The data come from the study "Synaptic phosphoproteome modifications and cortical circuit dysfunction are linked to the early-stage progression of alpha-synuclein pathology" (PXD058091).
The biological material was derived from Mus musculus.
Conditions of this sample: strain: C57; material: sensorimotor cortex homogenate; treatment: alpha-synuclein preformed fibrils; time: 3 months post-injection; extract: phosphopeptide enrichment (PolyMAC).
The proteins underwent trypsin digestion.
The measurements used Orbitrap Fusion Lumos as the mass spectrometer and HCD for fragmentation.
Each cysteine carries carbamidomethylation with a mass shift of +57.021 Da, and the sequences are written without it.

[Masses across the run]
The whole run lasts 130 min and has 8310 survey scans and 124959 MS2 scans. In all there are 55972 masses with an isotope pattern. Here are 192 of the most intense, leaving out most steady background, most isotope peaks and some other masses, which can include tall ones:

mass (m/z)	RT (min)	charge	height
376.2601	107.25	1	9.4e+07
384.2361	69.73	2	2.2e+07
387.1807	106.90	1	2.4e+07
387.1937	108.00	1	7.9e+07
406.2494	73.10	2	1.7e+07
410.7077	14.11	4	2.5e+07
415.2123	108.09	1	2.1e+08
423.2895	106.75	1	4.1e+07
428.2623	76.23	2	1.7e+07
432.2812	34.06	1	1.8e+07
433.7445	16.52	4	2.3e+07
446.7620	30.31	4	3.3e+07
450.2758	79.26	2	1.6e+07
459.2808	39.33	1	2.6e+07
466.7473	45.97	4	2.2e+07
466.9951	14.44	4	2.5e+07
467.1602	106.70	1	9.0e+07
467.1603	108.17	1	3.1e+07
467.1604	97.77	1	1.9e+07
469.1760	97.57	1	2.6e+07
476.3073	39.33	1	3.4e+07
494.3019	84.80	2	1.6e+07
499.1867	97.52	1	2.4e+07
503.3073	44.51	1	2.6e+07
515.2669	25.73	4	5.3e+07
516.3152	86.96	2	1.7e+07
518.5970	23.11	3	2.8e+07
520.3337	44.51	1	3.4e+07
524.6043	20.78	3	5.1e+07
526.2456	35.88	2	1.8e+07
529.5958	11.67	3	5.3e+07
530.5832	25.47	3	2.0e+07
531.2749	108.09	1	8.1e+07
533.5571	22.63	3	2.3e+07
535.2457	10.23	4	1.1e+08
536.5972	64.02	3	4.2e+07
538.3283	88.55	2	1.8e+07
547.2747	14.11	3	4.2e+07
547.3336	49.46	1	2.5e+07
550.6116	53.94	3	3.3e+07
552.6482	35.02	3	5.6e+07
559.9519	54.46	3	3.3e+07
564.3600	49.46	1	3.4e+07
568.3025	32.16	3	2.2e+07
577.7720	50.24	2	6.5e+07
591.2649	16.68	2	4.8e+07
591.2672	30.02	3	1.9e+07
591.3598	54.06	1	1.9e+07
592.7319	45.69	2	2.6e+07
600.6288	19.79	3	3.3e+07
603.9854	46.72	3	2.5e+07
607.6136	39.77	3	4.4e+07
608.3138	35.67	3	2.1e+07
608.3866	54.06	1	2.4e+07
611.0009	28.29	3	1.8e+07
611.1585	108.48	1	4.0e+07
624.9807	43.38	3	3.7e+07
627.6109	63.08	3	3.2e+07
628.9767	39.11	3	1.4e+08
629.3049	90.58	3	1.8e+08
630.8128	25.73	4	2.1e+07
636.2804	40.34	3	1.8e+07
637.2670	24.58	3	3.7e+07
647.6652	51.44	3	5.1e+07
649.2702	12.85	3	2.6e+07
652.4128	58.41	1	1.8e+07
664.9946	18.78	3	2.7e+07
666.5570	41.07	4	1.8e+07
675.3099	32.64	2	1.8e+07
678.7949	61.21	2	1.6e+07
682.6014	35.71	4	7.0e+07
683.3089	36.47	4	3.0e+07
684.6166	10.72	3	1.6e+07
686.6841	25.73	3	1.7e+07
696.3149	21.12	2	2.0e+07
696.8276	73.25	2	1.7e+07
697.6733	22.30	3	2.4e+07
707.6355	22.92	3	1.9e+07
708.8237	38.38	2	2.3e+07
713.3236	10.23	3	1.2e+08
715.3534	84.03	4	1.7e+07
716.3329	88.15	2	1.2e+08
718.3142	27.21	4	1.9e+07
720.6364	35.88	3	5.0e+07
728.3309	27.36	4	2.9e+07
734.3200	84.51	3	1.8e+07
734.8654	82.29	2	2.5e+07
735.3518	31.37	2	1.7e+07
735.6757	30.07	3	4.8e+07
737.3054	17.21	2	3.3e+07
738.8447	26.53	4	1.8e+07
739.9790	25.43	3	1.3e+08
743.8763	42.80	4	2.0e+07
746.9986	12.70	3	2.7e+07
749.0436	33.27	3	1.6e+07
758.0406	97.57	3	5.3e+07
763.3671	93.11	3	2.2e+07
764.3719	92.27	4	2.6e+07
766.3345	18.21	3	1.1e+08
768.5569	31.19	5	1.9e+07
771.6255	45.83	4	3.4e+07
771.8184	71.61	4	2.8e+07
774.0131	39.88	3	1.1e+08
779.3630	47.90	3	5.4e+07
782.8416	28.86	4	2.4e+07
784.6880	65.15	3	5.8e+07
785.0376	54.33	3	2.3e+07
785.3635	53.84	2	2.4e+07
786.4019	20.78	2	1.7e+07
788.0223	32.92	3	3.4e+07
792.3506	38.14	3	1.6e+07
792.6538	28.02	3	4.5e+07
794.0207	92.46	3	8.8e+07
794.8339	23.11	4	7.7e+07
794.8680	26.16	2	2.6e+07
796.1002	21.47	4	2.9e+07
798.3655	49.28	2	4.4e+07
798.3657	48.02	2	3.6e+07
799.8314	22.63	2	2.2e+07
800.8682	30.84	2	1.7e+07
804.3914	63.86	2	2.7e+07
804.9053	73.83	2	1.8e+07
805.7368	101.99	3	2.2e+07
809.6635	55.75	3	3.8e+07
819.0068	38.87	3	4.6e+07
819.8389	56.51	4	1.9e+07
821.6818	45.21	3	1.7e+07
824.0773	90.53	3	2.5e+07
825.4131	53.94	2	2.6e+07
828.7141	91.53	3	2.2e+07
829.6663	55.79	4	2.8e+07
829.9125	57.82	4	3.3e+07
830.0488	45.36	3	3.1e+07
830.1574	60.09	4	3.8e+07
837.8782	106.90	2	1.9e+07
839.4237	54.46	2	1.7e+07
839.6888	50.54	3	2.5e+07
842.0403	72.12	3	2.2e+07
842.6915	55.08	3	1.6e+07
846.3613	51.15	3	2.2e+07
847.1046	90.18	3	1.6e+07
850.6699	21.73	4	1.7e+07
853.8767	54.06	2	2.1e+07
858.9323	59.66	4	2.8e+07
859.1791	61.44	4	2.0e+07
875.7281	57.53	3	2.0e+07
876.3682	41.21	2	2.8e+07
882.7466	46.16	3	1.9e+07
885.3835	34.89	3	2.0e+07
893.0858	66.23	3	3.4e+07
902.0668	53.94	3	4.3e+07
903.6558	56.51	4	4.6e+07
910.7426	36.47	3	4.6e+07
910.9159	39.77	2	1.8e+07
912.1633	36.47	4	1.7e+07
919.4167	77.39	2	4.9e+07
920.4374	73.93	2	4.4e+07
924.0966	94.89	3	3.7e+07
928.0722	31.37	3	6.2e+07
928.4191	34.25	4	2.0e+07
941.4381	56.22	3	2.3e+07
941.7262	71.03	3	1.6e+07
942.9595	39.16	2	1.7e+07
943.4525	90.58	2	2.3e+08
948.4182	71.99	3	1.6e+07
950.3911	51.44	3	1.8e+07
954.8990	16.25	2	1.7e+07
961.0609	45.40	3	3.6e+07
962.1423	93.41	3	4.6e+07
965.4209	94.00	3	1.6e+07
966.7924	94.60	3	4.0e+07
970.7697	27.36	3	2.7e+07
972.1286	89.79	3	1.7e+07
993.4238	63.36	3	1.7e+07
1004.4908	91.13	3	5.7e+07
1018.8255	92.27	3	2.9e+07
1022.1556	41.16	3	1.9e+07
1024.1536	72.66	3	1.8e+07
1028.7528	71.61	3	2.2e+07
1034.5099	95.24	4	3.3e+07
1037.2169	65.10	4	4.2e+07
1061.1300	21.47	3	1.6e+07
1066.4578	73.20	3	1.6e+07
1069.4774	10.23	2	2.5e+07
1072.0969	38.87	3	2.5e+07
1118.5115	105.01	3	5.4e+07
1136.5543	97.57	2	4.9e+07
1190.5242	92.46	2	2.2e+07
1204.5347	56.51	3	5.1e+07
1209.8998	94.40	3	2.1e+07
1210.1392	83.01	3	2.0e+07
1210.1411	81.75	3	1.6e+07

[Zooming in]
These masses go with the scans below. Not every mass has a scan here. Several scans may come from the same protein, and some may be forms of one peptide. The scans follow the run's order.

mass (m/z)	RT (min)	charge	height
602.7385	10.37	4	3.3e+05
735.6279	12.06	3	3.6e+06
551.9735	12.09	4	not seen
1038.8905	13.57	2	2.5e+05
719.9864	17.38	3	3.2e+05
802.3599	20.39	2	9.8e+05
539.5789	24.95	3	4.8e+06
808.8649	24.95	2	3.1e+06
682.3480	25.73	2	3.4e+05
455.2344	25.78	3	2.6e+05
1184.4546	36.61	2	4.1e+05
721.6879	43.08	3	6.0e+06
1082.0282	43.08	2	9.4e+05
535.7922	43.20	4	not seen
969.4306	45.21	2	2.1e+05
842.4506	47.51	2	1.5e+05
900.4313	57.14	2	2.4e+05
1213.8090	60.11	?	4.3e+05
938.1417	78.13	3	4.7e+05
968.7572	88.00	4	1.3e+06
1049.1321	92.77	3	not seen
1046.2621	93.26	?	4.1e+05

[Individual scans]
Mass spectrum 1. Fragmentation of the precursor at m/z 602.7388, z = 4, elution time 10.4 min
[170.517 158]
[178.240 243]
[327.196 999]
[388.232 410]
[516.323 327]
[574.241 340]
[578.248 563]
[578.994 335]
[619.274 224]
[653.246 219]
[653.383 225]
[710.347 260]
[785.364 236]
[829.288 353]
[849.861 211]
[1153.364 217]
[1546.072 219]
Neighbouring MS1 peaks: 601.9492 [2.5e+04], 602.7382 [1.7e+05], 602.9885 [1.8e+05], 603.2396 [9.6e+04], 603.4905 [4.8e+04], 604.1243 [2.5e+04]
Candidates, best first:
- DDSHS(+79.97)AEDSEDEKDDHKNVR (20%)
- DDSHSAEDS(+79.97)EDEKDDHKNVR (20%)
- DDS(+79.97)HSAEDSEDEKDDHKNVR (20%)
Same sequence; the site is what is uncertain.
Identified fragments under the best match: y3 at 388.23; y4 at 516.32; y5 at 653.38; y5^2 at 327.20; y14-NH3^2 at 849.86; b15-H3PO4^2 at 829.29; p-H3PO4^4 at 578.25

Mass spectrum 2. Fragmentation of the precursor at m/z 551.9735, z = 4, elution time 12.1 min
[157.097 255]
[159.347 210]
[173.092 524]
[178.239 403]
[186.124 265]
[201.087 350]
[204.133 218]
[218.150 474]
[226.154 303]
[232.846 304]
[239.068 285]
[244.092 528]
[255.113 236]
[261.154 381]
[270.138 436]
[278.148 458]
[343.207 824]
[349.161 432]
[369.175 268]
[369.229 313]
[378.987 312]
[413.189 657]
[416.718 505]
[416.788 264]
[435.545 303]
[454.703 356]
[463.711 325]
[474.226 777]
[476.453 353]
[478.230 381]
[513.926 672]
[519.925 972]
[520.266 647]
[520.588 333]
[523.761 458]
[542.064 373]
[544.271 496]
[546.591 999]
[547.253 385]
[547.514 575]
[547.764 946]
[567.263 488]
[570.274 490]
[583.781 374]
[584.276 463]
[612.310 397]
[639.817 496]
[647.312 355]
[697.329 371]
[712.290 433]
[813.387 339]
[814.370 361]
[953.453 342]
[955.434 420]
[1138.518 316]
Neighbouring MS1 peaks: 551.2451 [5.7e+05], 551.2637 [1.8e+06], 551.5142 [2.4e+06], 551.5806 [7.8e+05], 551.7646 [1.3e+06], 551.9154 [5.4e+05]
Candidates, best first:
- KGTGDCS(+79.97)DEEVDGKADGADAK (55%)
- KGT(+79.97)GDCSDEEVDGKADGADAK (35%)
Same sequence; the site is what is uncertain.
Identified fragments under the best match: y2 at 218.15; y7 at 647.31; y9^2 at 416.72; y9^3 at 278.15; y10^2 at 474.23; y11^2 at 523.76; y13^3 at 435.55; b2 at 186.12

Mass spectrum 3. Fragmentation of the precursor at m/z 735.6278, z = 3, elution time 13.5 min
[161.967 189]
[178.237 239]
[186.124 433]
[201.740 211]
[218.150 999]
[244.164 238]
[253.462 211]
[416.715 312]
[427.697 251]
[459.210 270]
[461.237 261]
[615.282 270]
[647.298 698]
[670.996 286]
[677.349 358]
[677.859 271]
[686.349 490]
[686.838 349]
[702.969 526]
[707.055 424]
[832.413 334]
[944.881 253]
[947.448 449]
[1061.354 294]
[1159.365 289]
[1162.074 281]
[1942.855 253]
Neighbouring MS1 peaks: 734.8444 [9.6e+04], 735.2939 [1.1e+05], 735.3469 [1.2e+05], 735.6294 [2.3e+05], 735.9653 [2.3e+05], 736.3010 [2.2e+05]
Candidates, best first:
- KGTGDCS(+79.97)DEEVDGKADGADAK (60%)
- KGT(+79.97)GDCSDEEVDGKADGADAK (30%)
Same sequence; the site is what is uncertain.
Identified fragments under the best match: y2 at 218.15; y5 at 461.24; y7 at 647.30; y9 at 832.41; y9^2 at 416.72; y10 at 947.45; b2 at 186.12; b10 at 1159.37; p-H3PO4^3 at 702.97

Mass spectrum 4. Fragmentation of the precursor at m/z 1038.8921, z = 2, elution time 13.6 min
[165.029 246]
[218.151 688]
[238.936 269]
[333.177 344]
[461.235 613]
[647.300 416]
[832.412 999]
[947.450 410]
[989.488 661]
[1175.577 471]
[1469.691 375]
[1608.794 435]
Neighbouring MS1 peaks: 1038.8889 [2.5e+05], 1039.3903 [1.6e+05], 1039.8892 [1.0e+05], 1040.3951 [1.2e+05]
Candidates, best first:
- GTGDCS(+79.97)DEEVDGKADGADAK (65%)
- GT(+79.97)GDCSDEEVDGKADGADAK (25%)
Same sequence; the site is what is uncertain.
Identified fragments under the best match: y2 at 218.15; y3 at 333.18; y5 at 461.24; y7 at 647.30; y9 at 832.41; y10 at 947.45; y12 at 1175.58

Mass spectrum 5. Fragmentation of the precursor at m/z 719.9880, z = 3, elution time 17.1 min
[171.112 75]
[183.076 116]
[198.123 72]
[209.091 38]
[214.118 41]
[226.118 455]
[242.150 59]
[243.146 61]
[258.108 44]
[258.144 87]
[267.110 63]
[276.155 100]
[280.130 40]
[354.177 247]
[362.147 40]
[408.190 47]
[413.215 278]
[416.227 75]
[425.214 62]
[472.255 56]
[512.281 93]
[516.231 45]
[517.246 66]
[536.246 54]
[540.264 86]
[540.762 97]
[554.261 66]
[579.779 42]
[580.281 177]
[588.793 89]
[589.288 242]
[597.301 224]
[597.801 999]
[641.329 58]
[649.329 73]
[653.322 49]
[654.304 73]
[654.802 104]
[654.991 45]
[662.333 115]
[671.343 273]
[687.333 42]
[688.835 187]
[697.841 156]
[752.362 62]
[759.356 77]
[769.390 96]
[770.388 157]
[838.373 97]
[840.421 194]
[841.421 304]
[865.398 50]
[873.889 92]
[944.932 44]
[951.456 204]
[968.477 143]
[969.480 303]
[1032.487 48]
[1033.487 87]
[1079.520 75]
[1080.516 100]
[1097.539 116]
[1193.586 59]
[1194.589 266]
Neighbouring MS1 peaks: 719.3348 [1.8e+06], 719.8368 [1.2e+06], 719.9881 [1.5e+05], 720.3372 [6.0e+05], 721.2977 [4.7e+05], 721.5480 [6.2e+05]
Candidates, best first: not identified

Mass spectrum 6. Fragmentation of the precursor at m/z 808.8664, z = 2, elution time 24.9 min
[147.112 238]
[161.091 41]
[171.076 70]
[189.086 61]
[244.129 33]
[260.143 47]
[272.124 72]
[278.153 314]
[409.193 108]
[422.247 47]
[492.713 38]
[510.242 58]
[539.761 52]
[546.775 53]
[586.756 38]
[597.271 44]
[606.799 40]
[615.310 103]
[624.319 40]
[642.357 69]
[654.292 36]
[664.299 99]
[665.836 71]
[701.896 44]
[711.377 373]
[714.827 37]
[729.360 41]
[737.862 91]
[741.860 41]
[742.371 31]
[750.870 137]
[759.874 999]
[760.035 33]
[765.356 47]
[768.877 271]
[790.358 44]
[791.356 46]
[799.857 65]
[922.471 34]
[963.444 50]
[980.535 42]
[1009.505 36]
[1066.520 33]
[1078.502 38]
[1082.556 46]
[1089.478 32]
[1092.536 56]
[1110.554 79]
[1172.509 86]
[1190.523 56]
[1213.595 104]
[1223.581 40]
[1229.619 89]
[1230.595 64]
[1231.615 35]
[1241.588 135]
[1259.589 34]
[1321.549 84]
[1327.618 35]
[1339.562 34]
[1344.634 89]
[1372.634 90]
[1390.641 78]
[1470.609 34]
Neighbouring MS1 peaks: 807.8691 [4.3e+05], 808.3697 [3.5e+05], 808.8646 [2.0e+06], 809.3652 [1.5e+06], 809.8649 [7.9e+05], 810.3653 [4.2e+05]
Candidates, best first:
- TSTPVRS(+79.97)PGGSTMMK (99%)
Identified fragments: y1 at 147.11; y2 at 278.15; y3 at 409.19; y4 at 510.24; y5 at 597.27; y6 at 654.29; y12^2 at 664.30; y13^2 at 714.83; b2 at 189.09; b6 at 642.36; b13 at 1339.56; b14 at 1470.61; y2-H2O at 260.14; y8-H2O at 790.36; y12-H3PO4 at 1229.62; y12-H3PO4^2 at 615.31; y13-H3PO4^2 at 665.84; b2-H2O at 171.08; b3-H2O at 272.12; b7-H3PO4 at 711.38; b7-H2O at 791.36; b10-H3PO4 at 922.47; b11-H3PO4 at 1009.51; b11-H2O at 1089.48; b12-H3PO4 at 1110.55; b12-H2O at 1190.52; b13-H3PO4 at 1241.59; b13-H2O at 1321.55; b14-H3PO4 at 1372.63; a2 at 161.09; p-H3PO4^2 at 759.87; p-H2O^2 at 799.86

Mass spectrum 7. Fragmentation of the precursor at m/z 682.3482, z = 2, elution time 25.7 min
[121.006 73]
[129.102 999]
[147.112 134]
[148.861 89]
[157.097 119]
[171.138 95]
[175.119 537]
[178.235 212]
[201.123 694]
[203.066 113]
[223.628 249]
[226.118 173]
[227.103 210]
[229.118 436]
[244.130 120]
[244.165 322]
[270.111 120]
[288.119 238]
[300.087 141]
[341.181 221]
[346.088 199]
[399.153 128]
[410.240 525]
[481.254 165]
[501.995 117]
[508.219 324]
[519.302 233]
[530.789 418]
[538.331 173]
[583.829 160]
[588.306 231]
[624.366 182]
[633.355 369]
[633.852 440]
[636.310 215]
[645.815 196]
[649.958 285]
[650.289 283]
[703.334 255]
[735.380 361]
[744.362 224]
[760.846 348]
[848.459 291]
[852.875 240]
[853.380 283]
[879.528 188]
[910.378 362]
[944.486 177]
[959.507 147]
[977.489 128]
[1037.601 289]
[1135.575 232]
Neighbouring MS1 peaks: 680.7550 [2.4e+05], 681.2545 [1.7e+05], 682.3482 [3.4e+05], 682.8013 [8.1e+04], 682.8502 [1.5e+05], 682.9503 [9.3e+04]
Candidates, best first:
- VEGTEIVKPS(+79.97)PK (99%)
Identified fragments: y1 at 147.11; y2 at 244.17; y4 at 508.22; y5 at 636.31; y6 at 735.38; y7 at 848.46; y10 at 1135.58; b2 at 229.12; y1-H2O at 129.10; y4-H3PO4 at 410.24; y5-H3PO4 at 538.33; y8-H3PO4 at 879.53; y10-H3PO4 at 1037.60; y10-H3PO4^2 at 519.30; y11-H3PO4^2 at 583.83; a2 at 201.12; p-H3PO4^2 at 633.36; internal EGT at 288.12; p-H3PO4^2+i at 633.85

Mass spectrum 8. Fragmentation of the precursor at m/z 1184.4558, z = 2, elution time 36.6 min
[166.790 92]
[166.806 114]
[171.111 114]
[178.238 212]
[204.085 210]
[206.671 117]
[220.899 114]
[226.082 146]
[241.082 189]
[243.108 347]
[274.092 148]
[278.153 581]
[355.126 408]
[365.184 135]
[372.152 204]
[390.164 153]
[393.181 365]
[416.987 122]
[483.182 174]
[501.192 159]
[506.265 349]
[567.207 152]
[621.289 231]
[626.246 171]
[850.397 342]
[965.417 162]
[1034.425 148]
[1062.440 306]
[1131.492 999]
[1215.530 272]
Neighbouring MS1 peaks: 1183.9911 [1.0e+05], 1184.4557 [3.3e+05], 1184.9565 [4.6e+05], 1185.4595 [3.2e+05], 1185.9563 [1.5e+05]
Candidates, best first:
- EENQTGPTTT(+79.97)PS(+79.97)DTQDLDMK (50%)
- EENQTGPT(+79.97)TTPS(+79.97)DTQDLDMK (15%)
- EENQTGPTT(+79.97)TPS(+79.97)DTQDLDMK (15%)
- EENQT(+79.97)GPTTTPS(+79.97)DTQDLDMK (10%)
Same sequence; the site is what is uncertain.
Identified fragments under the best match: y2 at 278.15; y3 at 393.18; y4 at 506.27; y5 at 621.29; y7 at 850.40; y8 at 965.42; b4 at 501.19; y10-H3PO4 at 1131.49; b2-H2O at 241.08; b3-H2O at 355.13; b4-H2O at 483.18; internal NQ at 243.11; internal ENQ at 372.15

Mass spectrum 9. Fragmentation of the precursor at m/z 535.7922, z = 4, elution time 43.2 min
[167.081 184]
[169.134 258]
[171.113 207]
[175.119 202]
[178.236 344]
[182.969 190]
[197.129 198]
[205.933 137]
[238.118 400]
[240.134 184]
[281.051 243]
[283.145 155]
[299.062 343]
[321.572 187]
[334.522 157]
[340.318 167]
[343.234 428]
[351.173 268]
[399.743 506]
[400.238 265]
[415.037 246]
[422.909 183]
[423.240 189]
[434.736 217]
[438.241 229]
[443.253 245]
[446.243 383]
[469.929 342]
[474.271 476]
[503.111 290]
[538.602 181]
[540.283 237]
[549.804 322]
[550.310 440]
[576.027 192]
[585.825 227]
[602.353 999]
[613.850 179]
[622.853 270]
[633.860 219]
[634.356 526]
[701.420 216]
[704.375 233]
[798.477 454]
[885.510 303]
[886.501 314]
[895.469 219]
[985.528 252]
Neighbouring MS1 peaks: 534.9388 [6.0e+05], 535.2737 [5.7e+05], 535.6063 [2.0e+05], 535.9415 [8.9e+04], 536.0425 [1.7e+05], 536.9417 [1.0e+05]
Candidates, best first:
- KS(+79.97)PSGPVKSPPLSPVGTTPVK (45%)
- KSPSGPVKS(+79.97)PPLSPVGTTPVK (25%)
- KSPS(+79.97)GPVKSPPLSPVGTTPVK (15%)
Same sequence; the site is what is uncertain.
Identified fragments under the best match: y3 at 343.23; y6 at 602.35; y7 at 701.42; y8 at 798.48; y8^2 at 399.74; y9 at 885.51; y9^2 at 443.25; y9-NH3^2 at 434.74; b10-H3PO4^2 at 474.27; b13-H3PO4^2 at 622.85

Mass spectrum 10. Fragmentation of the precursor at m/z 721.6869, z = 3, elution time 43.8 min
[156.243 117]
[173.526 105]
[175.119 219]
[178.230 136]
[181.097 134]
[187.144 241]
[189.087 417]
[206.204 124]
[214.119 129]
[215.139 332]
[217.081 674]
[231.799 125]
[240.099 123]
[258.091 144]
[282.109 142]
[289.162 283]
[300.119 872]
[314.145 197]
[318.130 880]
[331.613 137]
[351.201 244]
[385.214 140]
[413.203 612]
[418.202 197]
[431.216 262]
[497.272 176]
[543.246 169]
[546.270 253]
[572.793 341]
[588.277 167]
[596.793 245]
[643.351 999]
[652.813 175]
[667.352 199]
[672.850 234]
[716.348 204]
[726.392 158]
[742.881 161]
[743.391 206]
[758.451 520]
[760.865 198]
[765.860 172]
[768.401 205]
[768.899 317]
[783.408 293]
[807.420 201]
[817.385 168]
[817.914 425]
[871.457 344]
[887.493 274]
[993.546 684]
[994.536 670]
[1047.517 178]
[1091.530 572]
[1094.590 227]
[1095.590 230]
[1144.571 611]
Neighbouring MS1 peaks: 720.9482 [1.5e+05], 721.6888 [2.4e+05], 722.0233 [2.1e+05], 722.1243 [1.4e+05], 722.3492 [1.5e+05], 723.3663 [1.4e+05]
Candidates, best first:
- SETLVNAQQTPLGT(+79.97)PKENR (99%)
Identified fragments: y1 at 175.12; y2 at 289.16; y3 at 418.20; y5 at 643.35; y9 at 1091.53; y9^2 at 546.27; y10^2 at 596.79; y14^2 at 817.39; b2 at 217.08; b3 at 318.13; b4 at 431.22; y6-H3PO4 at 726.39; y7-H3PO4 at 783.41; y9-H3PO4 at 993.55; y9-H3PO4^2 at 497.27; y10-H3PO4 at 1094.59; y10-NH3^2 at 588.28; y12-NH3^2 at 716.35; y14-H3PO4^2 at 768.40; b3-H2O at 300.12; b4-H2O at 413.20; a2 at 189.09; internal TL-CO at 187.14; internal VN at 214.12; internal TL at 215.14; internal NAQ at 314.15; y14-H3PO4^2+i at 768.90; y10-H3PO4+i at 1095.59

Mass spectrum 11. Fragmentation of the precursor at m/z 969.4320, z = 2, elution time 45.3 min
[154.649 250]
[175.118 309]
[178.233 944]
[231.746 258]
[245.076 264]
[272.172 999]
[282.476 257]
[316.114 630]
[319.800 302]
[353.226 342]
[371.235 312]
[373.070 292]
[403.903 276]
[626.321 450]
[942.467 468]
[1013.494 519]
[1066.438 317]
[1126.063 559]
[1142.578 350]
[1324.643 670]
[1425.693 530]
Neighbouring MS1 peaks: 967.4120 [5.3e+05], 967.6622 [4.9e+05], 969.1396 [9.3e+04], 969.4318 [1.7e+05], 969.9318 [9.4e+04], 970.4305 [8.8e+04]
Candidates, best first:
- ADEVTLS(+79.97)EAGSTAGPAEPR (85%)
Identified fragments: y1 at 175.12; y2 at 272.17; y6 at 626.32; y10 at 942.47; y11 at 1013.49; b3 at 316.11; y14-H3PO4 at 1324.64; y15-H3PO4 at 1425.69; internal DE at 245.08

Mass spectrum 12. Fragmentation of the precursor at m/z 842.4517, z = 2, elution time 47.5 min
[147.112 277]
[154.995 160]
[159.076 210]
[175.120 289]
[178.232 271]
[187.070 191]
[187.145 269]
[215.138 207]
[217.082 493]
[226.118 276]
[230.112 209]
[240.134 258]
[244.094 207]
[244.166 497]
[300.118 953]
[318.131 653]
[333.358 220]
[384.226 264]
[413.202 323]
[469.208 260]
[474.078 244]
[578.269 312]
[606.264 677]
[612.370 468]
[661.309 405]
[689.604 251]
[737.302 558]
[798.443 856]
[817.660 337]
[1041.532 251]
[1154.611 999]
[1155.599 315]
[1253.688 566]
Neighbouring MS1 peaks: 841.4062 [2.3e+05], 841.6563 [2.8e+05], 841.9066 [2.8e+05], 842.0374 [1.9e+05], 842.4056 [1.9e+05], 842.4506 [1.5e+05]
Relative to scan 10, this peptide measures about 479.15 Da lighter. The peaks in common include scan 10's b2 and b3. Shifted by that mass: scan 10's y9 to 612.37 (y6 here).
Candidates, best first:
- SETLVNAQQTPLGTPK (90%)
Identified fragments: y1 at 147.11; y2 at 244.17; y6 at 612.37; y11 at 1154.61; y12 at 1253.69; b2 at 217.08; b3 at 318.13; y4-H2O at 384.23; b3-H2O at 300.12; b4-H2O at 413.20; internal GT at 159.08; internal TL-CO at 187.15; internal TL at 215.14; internal QT at 230.11

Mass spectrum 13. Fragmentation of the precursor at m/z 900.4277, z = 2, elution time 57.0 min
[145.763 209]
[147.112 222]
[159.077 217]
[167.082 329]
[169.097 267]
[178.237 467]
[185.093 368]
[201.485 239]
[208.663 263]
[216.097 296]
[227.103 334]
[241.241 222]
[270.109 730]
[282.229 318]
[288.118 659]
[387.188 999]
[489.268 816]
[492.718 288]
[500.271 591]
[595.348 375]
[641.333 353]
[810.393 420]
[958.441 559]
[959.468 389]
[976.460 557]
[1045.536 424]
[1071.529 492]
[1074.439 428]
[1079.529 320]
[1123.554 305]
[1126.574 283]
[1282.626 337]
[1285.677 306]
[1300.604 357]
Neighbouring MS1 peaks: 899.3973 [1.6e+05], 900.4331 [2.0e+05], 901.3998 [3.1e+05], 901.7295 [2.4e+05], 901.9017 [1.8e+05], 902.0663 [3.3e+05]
Candidates, best first:
- TGEVLHEVS(+79.97)NGSVVHR (50%)
- TGEVLHEVSNGS(+79.97)VVHR (40%)
Same sequence; the site is what is uncertain.
Identified fragments under the best match: y11 at 1300.60; b2 at 159.08; b3 at 288.12; b4 at 387.19; b5 at 500.27; b3-H2O at 270.11

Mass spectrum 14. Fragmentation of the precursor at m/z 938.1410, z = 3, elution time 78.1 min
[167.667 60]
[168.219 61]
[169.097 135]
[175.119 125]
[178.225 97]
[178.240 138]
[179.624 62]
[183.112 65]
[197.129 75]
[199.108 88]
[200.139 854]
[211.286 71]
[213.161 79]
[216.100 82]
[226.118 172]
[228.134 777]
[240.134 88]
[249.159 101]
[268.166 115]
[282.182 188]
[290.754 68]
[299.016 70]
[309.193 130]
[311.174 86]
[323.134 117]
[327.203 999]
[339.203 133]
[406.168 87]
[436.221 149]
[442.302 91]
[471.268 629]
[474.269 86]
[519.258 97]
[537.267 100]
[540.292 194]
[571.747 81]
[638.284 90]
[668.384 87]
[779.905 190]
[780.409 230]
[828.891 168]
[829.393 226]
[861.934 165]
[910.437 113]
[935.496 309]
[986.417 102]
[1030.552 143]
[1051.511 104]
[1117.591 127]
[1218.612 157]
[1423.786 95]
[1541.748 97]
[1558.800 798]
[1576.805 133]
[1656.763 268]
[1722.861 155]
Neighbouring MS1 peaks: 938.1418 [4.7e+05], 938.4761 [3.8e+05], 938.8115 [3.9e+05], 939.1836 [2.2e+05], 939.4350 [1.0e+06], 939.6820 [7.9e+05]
Candidates, best first:
- NLVLTNGPALYPAATTSFSQKS(+79.97)PQAR (90%)
Identified fragments: y1 at 175.12; y4 at 471.27; y15 at 1656.76; y15^2 at 828.89; b2 at 228.13; b3 at 327.20; y5-H3PO4 at 540.29; y6-H3PO4 at 668.38; y9-H3PO4 at 1030.55; y15-H3PO4 at 1558.80; y15-H3PO4^2 at 779.91; b3-H2O at 309.19; a2 at 200.14; internal PA at 169.10; internal LV at 213.16; internal TN at 216.10; internal PQ at 226.12; internal PAA at 240.13; internal PAL at 282.18; internal GPAL at 339.20; y15-H3PO4^2+i at 780.41; y15^2+i at 829.39

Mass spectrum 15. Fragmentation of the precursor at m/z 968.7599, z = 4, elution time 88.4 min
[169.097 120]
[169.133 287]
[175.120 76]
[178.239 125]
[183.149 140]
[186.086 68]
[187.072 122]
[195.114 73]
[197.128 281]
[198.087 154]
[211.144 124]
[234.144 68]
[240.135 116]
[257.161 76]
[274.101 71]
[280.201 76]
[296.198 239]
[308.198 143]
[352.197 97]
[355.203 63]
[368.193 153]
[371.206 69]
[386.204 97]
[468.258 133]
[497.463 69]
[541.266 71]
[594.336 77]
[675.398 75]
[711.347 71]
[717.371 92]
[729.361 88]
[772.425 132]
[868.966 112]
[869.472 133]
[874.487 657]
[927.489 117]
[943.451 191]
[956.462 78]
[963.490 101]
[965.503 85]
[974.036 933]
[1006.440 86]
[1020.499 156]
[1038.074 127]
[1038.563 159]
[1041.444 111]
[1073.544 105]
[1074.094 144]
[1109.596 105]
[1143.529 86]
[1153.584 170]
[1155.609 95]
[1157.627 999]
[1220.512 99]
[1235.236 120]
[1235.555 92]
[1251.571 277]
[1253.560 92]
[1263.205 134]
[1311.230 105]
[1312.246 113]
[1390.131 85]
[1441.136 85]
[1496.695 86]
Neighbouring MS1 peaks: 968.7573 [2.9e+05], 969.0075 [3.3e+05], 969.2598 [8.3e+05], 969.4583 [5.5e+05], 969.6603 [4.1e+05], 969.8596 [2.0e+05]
Candidates, best first:
- LPPPPDQLS(+79.97)PEPPLPAAQPLTSASTLTRPEVPQPPR (90%)
Identified fragments: y1 at 175.12; y5 at 594.34; y16^2 at 868.97; y18^2 at 974.04; y19^2 at 1038.07; y22^2 at 1157.63; y25^2 at 1311.23; y25^3 at 874.49; b2 at 211.14; b3 at 308.20; b11 at 1251.57; y3-NH3 at 352.20; b9-H3PO4 at 927.49; b11-H3PO4 at 1153.58; a2 at 183.15; a3 at 280.20; internal PA at 169.10; internal VP-CO at 169.13; internal PP at 195.11; internal VP at 197.13; internal PAA at 240.14; internal PAAQ at 368.19; y16^2+i at 869.47

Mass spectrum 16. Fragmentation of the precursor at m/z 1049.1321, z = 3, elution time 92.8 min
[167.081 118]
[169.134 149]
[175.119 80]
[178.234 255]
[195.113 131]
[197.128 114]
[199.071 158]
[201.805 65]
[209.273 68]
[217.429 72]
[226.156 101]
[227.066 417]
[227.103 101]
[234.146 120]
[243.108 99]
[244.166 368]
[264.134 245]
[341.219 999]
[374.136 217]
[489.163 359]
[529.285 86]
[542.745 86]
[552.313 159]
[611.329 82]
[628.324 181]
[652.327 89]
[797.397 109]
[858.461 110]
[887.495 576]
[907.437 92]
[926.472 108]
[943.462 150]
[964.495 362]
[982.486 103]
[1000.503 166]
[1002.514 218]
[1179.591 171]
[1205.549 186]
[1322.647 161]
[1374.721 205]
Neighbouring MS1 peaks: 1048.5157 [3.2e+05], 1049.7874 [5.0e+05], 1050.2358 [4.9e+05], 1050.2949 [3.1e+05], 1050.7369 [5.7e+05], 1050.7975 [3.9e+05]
Candidates, best first:
- (+42.01)-S(+79.97)DFDSNPFADPDLNNPFKDPSVTQVTR (90%)
Identified fragments: y1 at 175.12; y8 at 887.50; y9 at 1002.51; y12 at 1374.72; y15^2 at 858.46; y17^2 at 964.50; y21^2 at 1179.59; b2-H3PO4 at 227.07; b3-H3PO4 at 374.14; b4-H3PO4 at 489.16

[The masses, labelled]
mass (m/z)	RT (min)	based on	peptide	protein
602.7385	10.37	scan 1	DDSHS(+79.97)AEDSEDEKDDHKNVR (only a guess)	Nucks1, if the peptide is right
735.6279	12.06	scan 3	KGTGDCS(+79.97)DEEVDGKADGADAK (site uncertain)	Myh9
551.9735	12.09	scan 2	KGTGDCS(+79.97)DEEVDGKADGADAK (site uncertain)	Myh9
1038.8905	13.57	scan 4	GTGDCS(+79.97)DEEVDGKADGADAK (site uncertain)	Myh9
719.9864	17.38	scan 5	not assigned	-
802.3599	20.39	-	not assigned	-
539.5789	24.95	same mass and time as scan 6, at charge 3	TSTPVRS(+79.97)PGGSTMMK	Palm
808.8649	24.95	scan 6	TSTPVRS(+79.97)PGGSTMMK	Palm
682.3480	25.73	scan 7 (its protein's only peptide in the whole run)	VEGTEIVKPS(+79.97)PK	Rbbp6 (rests on one peptide)
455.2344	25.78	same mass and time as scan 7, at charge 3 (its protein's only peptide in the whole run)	VEGTEIVKPS(+79.97)PK	Rbbp6 (rests on one peptide)
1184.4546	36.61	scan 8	EENQTGPTTT(+79.97)PS(+79.97)DTQDLDMK (site uncertain)	Palm
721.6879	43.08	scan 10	SETLVNAQQTPLGT(+79.97)PKENR	Palm
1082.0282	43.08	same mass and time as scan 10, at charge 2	SETLVNAQQTPLGT(+79.97)PKENR	Palm
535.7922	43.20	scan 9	KS(+79.97)PSGPVKSPPLSPVGTTPVK (site uncertain)	Ashwin (Q922M7)
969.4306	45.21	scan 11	ADEVTLS(+79.97)EAGSTAGPAEPR	Palm
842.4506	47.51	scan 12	SETLVNAQQTPLGTPK	Palm
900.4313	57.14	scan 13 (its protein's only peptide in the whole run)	TGEVLHEVS(+79.97)NGSVVHR (site uncertain)	Zmym3 (rests on one peptide)
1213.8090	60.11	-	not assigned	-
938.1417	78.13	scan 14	NLVLTNGPALYPAATTSFSQKS(+79.97)PQAR	Fam163b
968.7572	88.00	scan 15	LPPPPDQLS(+79.97)PEPPLPAAQPLTSASTLTRPEVPQPPR	Cc2d1a
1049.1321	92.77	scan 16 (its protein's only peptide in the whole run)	(+42.01)-S(+79.97)DFDSNPFADPDLNNPFKDPSVTQVTR	Scamp1 (rests on one peptide)
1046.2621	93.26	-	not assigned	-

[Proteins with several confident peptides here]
- Scans 2, 3 and 4: 2 peptides of Myosin-9 (Myh9, Q8VDD5). These scans cover residues 1937-1957 of its 1960 residues.
- Scans 6, 8, 10, 11 and 12: 5 peptides of Paralemmin-1 (Palm, Q9Z0P4). These scans cover residues 132-165, 238-256 and 354-373 of its 383 residues.